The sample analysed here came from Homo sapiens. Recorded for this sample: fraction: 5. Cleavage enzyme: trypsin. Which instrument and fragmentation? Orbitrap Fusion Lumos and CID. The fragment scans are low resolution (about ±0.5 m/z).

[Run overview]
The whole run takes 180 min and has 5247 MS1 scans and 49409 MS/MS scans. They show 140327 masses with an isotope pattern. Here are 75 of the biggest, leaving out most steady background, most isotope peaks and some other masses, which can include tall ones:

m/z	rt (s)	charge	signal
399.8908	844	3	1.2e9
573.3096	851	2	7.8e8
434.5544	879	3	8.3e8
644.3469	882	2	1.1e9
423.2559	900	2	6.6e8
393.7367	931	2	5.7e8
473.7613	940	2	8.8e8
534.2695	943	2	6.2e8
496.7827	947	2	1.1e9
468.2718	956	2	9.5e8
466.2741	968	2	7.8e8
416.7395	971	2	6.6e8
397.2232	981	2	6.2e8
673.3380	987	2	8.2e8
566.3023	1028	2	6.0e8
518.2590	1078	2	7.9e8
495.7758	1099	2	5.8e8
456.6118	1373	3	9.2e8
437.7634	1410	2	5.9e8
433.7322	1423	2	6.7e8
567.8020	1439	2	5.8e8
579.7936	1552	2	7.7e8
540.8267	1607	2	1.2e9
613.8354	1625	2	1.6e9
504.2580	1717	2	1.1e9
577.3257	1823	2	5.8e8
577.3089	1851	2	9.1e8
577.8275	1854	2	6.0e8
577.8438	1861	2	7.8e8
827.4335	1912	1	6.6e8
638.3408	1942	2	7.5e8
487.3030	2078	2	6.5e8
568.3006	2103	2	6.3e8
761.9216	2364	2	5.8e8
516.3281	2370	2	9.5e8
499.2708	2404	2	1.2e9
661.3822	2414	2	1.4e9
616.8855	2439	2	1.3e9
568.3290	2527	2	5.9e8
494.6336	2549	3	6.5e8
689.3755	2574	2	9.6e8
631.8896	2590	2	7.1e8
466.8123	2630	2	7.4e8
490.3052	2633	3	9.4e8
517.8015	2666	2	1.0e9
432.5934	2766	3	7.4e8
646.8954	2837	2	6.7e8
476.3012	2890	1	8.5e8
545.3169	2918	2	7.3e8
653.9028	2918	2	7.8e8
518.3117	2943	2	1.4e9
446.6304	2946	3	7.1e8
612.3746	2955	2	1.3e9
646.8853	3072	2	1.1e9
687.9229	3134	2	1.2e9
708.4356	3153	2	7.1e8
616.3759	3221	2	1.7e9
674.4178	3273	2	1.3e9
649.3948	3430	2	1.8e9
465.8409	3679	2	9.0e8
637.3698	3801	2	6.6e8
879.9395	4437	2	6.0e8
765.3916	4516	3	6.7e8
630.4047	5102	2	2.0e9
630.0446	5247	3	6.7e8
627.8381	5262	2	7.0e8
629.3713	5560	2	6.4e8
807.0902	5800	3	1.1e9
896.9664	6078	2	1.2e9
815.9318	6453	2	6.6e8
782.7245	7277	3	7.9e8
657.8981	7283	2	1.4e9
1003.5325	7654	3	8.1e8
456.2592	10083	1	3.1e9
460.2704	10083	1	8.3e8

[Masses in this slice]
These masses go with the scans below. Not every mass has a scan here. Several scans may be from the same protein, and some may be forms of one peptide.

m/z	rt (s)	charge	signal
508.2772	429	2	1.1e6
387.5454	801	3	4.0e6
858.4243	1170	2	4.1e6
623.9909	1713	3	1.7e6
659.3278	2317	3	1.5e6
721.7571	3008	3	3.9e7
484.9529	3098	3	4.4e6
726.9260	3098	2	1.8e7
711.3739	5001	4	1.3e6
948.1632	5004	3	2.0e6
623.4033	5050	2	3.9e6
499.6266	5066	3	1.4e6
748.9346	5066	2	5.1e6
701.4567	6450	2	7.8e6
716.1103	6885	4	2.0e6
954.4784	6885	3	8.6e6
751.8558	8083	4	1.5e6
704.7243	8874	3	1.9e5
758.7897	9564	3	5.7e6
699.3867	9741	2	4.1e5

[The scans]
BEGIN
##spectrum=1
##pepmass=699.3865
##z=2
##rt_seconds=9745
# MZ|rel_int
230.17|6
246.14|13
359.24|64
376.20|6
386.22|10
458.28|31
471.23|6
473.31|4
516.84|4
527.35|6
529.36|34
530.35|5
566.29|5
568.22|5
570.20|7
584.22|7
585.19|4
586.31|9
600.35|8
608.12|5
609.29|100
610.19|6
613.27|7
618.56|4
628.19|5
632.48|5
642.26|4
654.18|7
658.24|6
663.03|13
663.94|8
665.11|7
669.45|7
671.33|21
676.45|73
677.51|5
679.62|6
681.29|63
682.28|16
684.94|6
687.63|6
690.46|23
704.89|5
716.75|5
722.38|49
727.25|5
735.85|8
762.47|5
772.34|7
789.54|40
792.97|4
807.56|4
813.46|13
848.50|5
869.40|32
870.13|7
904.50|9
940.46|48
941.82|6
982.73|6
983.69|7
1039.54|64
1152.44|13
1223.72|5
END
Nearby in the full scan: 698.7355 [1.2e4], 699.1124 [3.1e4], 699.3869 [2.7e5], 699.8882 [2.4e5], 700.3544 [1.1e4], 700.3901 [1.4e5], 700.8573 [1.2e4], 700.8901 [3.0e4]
Fragment annotation:
609.29 → b3+
676.45 → y6+
359.24 → y3+
1039.54 → b7+
722.38 → b4+
940.46 → b6+
789.54 → y7+
529.36 → y5+
869.40 → b5+
458.28 → y4+
690.46 → p-H2O++
246.14 → y2+
1152.44 → b8+
904.50 → y8+
610.19 → b3+ 13C
1223.72 → b9+
677.51 → y6+ 13C
530.35 → y5+ 13C
Plausible peptides:
* (tmt)-LC(triox)DIFAVLAR | 0.85

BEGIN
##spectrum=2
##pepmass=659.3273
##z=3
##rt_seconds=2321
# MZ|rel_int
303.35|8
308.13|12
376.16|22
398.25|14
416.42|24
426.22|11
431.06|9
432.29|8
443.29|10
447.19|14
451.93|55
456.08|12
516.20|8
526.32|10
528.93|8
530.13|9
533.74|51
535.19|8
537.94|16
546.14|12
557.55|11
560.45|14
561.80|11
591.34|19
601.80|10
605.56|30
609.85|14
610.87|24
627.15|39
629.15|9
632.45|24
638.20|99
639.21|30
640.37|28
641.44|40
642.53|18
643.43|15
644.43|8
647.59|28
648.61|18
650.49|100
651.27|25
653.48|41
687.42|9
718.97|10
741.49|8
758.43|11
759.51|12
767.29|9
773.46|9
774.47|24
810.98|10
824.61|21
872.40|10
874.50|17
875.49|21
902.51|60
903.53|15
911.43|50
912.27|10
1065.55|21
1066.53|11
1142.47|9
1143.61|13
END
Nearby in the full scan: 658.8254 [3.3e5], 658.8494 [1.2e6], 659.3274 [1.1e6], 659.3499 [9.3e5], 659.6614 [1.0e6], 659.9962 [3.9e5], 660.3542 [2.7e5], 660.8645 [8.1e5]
Fragment annotation:
638.20 → y3+
902.51 → b7+
451.93 → b7++
533.74 → b8++
911.43 → y6+
653.48 → p-H2O+++
639.21 → y3+ 13C
605.56 → b10++
774.47 → b5+
376.16 → y1+
1065.55 → b8+
537.94 → y7++
903.53 → b7+ 13C
1066.53 → b8+ 13C
561.80 → b9++
912.27 → y6+ 13C
601.80 → y9++
767.29 → y4+
528.93 → y7-H2O++
Plausible peptides:
* (tmt)-ESTVQGAYGSEDM(ox)K(tmt) | 0.90

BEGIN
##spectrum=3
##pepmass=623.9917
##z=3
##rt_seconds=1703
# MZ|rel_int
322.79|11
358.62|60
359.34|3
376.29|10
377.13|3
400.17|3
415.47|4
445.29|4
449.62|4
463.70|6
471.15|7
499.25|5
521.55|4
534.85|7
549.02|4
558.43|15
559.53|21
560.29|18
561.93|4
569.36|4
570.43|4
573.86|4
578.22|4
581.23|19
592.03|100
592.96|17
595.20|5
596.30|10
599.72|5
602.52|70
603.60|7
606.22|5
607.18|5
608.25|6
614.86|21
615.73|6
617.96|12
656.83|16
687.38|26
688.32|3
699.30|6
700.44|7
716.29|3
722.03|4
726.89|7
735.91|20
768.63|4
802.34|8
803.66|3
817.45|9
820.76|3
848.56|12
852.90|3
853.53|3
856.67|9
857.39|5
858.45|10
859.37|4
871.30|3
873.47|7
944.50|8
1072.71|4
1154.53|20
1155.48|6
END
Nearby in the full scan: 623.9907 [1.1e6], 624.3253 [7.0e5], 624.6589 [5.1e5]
Fragment annotation:
592.03 → b9++
358.62 → b4++
687.38 → y6+
735.91 → b12++
1154.53 → y11+
656.83 → b10++
558.43 → y5+
848.56 → b14++
944.50 → y9+
802.34 → y7+
534.85 → b8++
700.44 → b11++
873.47 → y8+
471.15 → y4+
1155.48 → y11+ 13C
445.29 → b2+
688.32 → y6+ 13C
400.17 → y3+
716.29 → b4+
Plausible peptides:
* (tmt)-SQRDPLAADESAPQR | 0.99

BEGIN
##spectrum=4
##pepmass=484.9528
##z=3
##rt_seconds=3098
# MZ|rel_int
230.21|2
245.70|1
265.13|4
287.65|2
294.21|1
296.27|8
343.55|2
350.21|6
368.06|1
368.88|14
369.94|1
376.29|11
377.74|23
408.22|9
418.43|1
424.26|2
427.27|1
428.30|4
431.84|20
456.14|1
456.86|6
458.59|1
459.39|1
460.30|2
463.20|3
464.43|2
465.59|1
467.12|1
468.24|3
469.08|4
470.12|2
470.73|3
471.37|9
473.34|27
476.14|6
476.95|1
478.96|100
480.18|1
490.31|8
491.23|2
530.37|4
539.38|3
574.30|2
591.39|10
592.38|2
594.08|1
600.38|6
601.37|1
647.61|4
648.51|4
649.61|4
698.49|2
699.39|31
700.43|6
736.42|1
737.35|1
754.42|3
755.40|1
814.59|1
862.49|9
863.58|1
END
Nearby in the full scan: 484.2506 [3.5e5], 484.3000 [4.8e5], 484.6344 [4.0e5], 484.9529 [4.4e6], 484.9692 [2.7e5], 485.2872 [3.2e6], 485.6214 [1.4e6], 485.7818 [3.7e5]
Fragment annotation:
478.96 → p-H2O+++
699.39 → b4+
473.34 → y2-NH3+ or b6-H2O++
377.74 → y4++
431.84 → b5++
368.88 → y4-H2O++
376.29 → y1+
591.39 → y3+
862.49 → b5+
296.27 → y3++
490.31 → y2+
350.21 → b4++
600.38 → b3+
700.43 → b4+ 13C
530.37 → b7-H2O++
754.42 → y4+
574.30 → y3-NH3+
592.38 → y3+ 13C
491.23 → y2+ 13C
755.40 → y4+ 13C
863.58 → b5+ 13C
601.37 → b3+ 13C
Plausible peptides:
* (tmt)-QELVYTNK(tmt) | 0.98

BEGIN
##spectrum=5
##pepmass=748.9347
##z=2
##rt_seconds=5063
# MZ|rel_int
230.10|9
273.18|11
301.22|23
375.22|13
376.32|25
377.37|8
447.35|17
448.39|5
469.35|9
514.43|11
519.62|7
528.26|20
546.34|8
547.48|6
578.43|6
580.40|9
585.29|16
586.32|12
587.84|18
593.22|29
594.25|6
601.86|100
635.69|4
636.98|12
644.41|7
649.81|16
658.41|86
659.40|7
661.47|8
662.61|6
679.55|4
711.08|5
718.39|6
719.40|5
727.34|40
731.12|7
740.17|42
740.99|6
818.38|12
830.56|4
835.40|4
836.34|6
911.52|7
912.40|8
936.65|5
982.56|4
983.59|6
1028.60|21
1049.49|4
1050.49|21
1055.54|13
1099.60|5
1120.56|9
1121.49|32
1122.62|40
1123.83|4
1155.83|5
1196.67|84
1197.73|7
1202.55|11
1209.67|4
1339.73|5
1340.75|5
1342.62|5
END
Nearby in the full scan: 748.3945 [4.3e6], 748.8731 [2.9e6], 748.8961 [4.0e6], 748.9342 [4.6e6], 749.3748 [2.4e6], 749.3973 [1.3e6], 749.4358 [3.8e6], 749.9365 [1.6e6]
Fragment annotation:
1196.67 → y12+
740.17 → p-H2O++
1122.62 → b10+
301.22 → b1+
1028.60 → y10+
375.22 → y3+
818.38 → y8+
273.18 → a1+
469.35 → b3+
661.47 → b5-H2O+
1197.73 → y12+ 13C
718.39 → b6-H2O+
1099.60 → y11+
936.65 → b8+
1209.67 → b11+
679.55 → b5+
Plausible peptides:
* (tmt)-APAPLGTVADSLR | 0.98

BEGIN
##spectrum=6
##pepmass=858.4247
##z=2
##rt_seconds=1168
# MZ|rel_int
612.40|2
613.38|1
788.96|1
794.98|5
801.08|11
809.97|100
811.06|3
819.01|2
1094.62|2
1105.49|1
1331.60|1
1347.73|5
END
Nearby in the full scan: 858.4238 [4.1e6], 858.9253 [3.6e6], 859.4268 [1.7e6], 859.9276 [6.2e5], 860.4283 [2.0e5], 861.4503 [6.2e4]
Fragment annotation:
612.40 → b3+
Plausible peptides:
* (tmt)-RPEGPGAQAPSS(ph)PR | 0.45
* (tmt)-RPEGPGAQAPS(ph)SPR | 0.10

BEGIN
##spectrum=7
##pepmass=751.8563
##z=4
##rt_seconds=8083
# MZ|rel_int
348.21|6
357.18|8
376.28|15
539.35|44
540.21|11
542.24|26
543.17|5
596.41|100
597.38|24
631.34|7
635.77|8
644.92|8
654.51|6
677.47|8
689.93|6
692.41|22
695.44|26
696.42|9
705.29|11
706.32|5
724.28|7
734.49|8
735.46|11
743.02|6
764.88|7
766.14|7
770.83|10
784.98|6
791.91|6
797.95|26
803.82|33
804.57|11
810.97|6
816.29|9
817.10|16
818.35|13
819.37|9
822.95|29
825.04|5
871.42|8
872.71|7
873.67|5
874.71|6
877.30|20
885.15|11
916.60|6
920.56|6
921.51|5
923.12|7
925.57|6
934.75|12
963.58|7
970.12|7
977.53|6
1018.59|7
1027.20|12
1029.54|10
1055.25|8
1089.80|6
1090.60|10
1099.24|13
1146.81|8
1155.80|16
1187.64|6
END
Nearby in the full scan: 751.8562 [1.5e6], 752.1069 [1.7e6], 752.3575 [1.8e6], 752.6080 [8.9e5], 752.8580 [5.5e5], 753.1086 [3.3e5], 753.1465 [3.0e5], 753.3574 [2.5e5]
Fragment annotation:
596.41 → y3+
539.35 → y2+
542.24 → b5+
695.44 → y4+
597.38 → y3+ 13C
1155.80 → b21++
376.28 → y1+
1099.24 → b20++
818.35 → b7+
705.29 → b6+
540.21 → y2+ 13C
1029.54 → b9-H2O+
696.42 → y4+ 13C
357.18 → b3+
923.12 → y15++
689.93 → b12++
348.21 → y4++
543.17 → b5+ 13C
706.32 → b6+ 13C
Plausible peptides:
* (ac)-AGWNAYIDNLM(ox)ADGTC(cam)QDAAIVGYK(tmt) | 0.90

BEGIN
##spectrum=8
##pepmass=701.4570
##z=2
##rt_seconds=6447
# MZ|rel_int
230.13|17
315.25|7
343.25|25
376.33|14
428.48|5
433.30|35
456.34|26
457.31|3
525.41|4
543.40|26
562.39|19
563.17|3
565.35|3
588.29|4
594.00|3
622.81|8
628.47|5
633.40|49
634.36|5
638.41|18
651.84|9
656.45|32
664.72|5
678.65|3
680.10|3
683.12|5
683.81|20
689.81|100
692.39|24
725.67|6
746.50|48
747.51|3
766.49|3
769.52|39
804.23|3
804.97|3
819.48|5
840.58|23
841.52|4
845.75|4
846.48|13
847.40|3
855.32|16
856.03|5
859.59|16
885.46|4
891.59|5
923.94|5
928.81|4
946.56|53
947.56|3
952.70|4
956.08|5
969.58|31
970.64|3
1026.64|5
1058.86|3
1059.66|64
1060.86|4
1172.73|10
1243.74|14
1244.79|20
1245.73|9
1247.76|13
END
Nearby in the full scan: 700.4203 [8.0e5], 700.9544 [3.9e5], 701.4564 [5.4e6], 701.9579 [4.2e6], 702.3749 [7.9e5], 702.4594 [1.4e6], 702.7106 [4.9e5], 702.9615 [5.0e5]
Fragment annotation:
1059.66 → y8+
946.56 → y7+
633.40 → y4+
746.50 → y5+
769.52 → b5+
433.30 → y2+
656.45 → b4+
969.58 → b7+
543.40 → b3+
456.34 → b2+
343.25 → b1+
692.39 → p-H2O++
840.58 → b6+
562.39 → y3+
638.41 → b4-H2O+
859.59 → y6+
376.33 → y1+
315.25 → a1+
428.48 → a2+
628.47 → a4+
634.36 → y4+ 13C
1026.64 → b8+
525.41 → b3-H2O+
1060.86 → y8+ 13C
970.64 → b7+ 13C
747.51 → y5+ 13C
457.31 → b2+ 13C
947.56 → y7+ 13C
Plausible peptides:
* (tmt)-IISIIAEGK(tmt) | 0.99

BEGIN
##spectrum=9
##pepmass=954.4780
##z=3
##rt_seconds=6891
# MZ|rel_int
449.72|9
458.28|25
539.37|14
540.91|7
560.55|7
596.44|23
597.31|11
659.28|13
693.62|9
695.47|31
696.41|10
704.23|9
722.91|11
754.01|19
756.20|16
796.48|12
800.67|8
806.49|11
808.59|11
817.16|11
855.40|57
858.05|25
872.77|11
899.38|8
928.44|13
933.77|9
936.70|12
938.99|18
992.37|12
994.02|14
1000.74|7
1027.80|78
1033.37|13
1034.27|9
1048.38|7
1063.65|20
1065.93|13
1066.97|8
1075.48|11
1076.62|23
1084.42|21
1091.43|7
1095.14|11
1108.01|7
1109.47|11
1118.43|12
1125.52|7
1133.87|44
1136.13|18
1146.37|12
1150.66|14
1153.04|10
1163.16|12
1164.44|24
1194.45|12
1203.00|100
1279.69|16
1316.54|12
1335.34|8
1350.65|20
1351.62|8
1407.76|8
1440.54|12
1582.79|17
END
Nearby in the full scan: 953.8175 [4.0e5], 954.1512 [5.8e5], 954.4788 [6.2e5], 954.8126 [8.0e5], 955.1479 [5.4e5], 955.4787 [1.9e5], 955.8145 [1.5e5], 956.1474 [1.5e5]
Compared with scan 7, the neutral mass is about 142.98 Da lighter. The peaks in common include that scan's y2+, y3+ and y4+. Shifted by that mass, divided by the ion's charge: scan 7's b20++ to 1027.80 (b17++ here).
Fragment annotation:
1027.80 → b17++
1133.87 → b19++
695.47 → y4+
596.44 → y3+
1350.65 → b10+
539.37 → y2+
597.31 → y3+ 13C
808.59 → y5+
806.49 → b5+
696.41 → y4+ 13C
1153.04 → b20-H2O++
704.23 → b11++
1351.62 → b10+ 13C
1407.76 → b11+
899.38 → b14++
Plausible peptides:
* (tmt)-NAYIDNLMADGTC(cam)QDAAIVGYK(tmt) | 0.99

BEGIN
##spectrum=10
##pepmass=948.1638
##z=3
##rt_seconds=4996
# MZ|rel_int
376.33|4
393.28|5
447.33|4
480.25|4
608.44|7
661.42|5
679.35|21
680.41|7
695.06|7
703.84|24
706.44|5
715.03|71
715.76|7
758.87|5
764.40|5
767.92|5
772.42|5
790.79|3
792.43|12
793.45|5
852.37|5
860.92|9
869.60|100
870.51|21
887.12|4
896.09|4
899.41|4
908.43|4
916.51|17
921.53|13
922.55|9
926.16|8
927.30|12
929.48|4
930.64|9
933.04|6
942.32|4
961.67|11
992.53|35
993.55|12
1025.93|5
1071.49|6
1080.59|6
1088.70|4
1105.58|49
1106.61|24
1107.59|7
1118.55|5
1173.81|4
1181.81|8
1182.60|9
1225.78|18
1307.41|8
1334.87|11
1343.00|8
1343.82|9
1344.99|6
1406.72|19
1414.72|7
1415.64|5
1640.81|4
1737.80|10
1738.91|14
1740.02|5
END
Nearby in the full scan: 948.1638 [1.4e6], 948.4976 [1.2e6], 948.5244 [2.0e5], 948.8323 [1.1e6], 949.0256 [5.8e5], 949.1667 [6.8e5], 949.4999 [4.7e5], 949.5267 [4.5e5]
Fragment annotation:
869.60 → y13++
715.03 → y10++
1105.58 → b8+
992.53 → b7+
1106.61 → b8+ 13C
679.35 → b4+
1225.78 → y20++ or b18++
921.53 → b6+
993.55 → b7+ 13C
792.43 → b5+
961.67 → y15++
1334.87 → b20++
1737.80 → y13+
1182.60 → y19++ or b17++
922.55 → b6+ 13C
860.92 → y13-NH3++ or y13-H2O++
926.16 → y14++
608.44 → b3+
680.41 → b4+ 13C
1414.72 → b11+
1071.49 → y9+
772.42 → y11++
1025.93 → y16++
661.42 → b4-H2O+
1118.55 → y18++
793.45 → b5+ 13C
1415.64 → b11+ 13C
1640.81 → y12+
908.43 → y8+
942.32 → p-H2O+++
Plausible peptides:
* (tmt)-YSQAIEALPPDK(tmt)YGQNESFAR | 0.99

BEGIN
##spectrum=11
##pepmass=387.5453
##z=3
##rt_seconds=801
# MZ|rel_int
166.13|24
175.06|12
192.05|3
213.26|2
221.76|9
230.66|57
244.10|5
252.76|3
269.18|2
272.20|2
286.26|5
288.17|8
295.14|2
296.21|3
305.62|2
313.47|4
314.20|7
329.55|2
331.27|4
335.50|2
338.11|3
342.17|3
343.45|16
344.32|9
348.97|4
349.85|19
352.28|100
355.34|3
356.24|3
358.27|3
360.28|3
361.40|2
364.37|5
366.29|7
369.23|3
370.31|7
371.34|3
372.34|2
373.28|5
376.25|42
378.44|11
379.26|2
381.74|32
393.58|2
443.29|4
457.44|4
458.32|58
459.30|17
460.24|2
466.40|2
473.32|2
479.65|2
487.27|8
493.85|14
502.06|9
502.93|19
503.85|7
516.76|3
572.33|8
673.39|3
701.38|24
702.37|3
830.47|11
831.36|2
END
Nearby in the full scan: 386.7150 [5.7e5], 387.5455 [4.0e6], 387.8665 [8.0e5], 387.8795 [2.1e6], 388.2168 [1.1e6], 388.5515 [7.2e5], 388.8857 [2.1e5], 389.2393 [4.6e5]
Fragment annotation:
352.28 → y5++
458.32 → b2+
230.66 → y3++
381.74 → p-H2O+++
701.38 → b4+
166.13 → y2++
459.30 → b2+ 13C
493.85 → b6++
175.06 → y1+
830.47 → b5+
572.33 → b3+
314.20 → y2-NH3+
443.29 → y3-NH3+
331.27 → y2+
702.37 → b4+ 13C
831.36 → b5+ 13C
295.14 → y4++
Plausible peptides:
* (tmt)-IDNEERR | 0.99

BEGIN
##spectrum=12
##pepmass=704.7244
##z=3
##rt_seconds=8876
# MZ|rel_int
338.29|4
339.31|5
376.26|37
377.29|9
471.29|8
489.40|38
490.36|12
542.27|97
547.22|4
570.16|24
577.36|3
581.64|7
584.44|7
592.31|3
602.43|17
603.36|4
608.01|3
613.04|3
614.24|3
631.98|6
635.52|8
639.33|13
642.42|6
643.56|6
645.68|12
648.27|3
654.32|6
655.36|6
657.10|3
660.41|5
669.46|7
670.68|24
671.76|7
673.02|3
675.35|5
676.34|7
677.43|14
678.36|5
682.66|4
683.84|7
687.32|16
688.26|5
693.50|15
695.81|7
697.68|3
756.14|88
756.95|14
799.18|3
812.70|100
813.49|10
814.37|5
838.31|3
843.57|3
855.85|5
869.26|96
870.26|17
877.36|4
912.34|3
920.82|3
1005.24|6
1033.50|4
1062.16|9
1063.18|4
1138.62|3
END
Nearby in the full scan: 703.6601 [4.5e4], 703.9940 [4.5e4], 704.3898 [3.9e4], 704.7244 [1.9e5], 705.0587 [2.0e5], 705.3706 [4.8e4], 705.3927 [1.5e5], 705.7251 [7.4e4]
Fragment annotation:
812.70 → b12++
869.26 → b13++
756.14 → b11++
489.40 → y2+
376.26 → y1+
570.16 → b8++
602.43 → y3+
490.36 → y2+ 13C
471.29 → y2-H2O+
584.44 → y3-H2O+
603.36 → y3+ 13C
843.57 → y5+
1138.62 → b8+
838.31 → b5+
Plausible peptides:
* (tmt)-FM(ox)QDASNVMQLLLK(tmt) | 0.70
* (tmt)-FMQDASNVM(ox)QLLLK(tmt) | 0.15

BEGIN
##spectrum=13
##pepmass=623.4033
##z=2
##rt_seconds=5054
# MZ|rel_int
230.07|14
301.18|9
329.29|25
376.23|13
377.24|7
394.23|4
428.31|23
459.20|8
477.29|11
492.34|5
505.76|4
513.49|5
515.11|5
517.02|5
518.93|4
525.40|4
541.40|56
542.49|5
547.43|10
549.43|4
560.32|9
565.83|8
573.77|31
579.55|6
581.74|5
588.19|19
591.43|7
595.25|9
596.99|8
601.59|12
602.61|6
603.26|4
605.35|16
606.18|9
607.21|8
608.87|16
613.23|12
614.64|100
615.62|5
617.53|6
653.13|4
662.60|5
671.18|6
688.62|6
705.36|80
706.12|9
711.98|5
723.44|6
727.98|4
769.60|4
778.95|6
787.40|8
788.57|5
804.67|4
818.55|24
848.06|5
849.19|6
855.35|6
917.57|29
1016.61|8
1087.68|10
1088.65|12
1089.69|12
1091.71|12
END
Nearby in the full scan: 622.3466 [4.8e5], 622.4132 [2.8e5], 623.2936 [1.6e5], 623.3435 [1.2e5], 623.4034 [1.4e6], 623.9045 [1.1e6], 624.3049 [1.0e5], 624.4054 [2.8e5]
Fragment annotation:
614.64 → p-H2O++
705.36 → y4+
541.40 → b3+
917.57 → y6+
329.29 → b1+
818.55 → y5+
428.31 → b2+
376.23 → y1+
477.29 → y2+
301.18 → a1+
459.20 → y6++ or y2-H2O+
591.43 → y3-NH3+
513.49 → a3+
542.49 → b3+ 13C
769.60 → b5+
Plausible peptides:
* (tmt)-VVLPMTK(tmt) | 0.95

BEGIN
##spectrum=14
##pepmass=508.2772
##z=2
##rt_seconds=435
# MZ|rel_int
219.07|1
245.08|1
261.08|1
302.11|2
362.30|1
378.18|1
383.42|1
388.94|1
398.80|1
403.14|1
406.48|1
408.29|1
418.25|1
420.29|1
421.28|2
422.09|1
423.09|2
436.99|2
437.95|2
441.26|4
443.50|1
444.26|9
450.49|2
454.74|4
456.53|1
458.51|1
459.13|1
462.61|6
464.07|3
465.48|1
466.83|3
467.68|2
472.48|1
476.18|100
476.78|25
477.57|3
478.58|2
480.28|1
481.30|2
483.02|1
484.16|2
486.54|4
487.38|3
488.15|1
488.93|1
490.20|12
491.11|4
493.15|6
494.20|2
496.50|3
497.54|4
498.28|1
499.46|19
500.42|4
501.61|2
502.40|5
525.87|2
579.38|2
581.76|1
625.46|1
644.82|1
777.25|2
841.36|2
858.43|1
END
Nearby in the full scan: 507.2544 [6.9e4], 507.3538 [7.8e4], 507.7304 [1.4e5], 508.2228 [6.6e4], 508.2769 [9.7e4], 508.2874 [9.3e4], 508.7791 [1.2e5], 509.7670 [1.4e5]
Fragment annotation: no assignments
Plausible peptides: no confident match

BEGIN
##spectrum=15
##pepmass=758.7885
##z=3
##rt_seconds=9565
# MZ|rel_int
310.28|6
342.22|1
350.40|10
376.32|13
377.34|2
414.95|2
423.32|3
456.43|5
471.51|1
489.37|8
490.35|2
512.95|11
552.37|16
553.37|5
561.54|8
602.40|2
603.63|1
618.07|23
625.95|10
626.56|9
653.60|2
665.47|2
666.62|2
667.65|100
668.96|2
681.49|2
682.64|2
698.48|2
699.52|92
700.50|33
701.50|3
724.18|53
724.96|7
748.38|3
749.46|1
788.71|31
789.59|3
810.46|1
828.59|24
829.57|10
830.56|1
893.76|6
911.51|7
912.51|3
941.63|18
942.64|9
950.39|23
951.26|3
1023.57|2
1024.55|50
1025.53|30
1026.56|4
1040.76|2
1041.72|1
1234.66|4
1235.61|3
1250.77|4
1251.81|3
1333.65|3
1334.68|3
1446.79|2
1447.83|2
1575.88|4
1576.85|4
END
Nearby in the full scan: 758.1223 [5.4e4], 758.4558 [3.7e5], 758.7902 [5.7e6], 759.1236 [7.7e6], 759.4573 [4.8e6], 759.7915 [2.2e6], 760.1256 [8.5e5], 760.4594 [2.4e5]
Fragment annotation:
667.65 → b9++
699.52 → y4+
724.18 → b10++
1024.55 → b6+
700.50 → y4+ 13C
788.71 → b11++
1025.53 → b6+ 13C
828.59 → y5+
950.39 → b14++
618.07 → b8++
941.63 → y6+
552.37 → b7-H2O++
376.32 → y1+
512.95 → b6++
829.57 → y5+ 13C
350.40 → y4++
625.95 → y9++
942.64 → y6+ 13C
489.37 → y2+
561.54 → b7++
911.51 → b5+
893.76 → b13++
1234.66 → b8+
1250.77 → y9+
1575.88 → b11+
1576.85 → b11+ 13C
1235.61 → b8+ 13C
748.38 → b4+
1333.65 → b9+
1334.68 → b9+ 13C
912.51 → b5+ 13C
1251.81 → y9+ 13C
1040.76 → y7+
1446.79 → b10+
490.35 → y2+ 13C
377.34 → y1+ 13C
1447.83 → b10+ 13C
749.46 → b4+ 13C
1041.72 → y7+ 13C
Plausible peptides:
* (tmt)-DFQQYLPLVIEPLIK(tmt) | 0.99

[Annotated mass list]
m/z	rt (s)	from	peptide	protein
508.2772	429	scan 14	unknown	-
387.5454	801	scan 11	(tmt)-IDNEERR	LTV1
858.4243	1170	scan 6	(tmt)-RPEGPGAQAPSS(ph)PR (only a guess)	TXLNA, if the peptide is right
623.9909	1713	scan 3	(tmt)-SQRDPLAADESAPQR	LTV1
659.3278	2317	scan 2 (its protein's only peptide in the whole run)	(tmt)-ESTVQGAYGSEDM(ox)K(tmt)	GTF2E1 (rests on one peptide)
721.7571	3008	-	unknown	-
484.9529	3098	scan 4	(tmt)-QELVYTNK(tmt)	OPTN
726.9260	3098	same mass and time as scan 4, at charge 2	(tmt)-QELVYTNK(tmt)	OPTN
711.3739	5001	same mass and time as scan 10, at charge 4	(tmt)-YSQAIEALPPDK(tmt)YGQNESFAR	TTK
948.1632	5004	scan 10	(tmt)-YSQAIEALPPDK(tmt)YGQNESFAR	TTK
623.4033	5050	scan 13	(tmt)-VVLPMTK(tmt)	RANBP6
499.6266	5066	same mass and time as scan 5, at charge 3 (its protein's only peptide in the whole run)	(tmt)-APAPLGTVADSLR	SH2D3A (rests on one peptide)
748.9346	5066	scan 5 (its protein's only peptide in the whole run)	(tmt)-APAPLGTVADSLR	SH2D3A (rests on one peptide)
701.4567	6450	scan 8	(tmt)-IISIIAEGK(tmt)	RANBP6
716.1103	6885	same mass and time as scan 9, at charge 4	(tmt)-NAYIDNLMADGTC(cam)QDAAIVGYK(tmt)	PFN1
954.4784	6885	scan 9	(tmt)-NAYIDNLMADGTC(cam)QDAAIVGYK(tmt)	PFN1
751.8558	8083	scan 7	(ac)-AGWNAYIDNLM(ox)ADGTC(cam)QDAAIVGYK(tmt)	PFN1
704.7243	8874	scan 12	(tmt)-FM(ox)QDASNVMQLLLK(tmt) (site uncertain)	RANBP6
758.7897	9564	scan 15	(tmt)-DFQQYLPLVIEPLIK(tmt)	RANBP6
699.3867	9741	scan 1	(tmt)-LC(triox)DIFAVLAR	RANBP6

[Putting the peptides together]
- Scans 1, 8, 12, 13 and 15: 5 peptides of Ran-binding protein 6 (RANBP6, O60518). These scans cover residues 117-126, 362-368, 581-594, 626-640 and 1046-1054 of its 1105 residues.
- Scans 3 and 11: 2 peptides of Protein LTV1 homolog (LTV1, Q96GA3). These scans cover residues 24-38 and 46-52 of its 475 residues.
- Scans 7 and 9: 2 peptides of Profilin-1 (PFN1, P07737). These scans cover residues 2-26 of its 140 residues.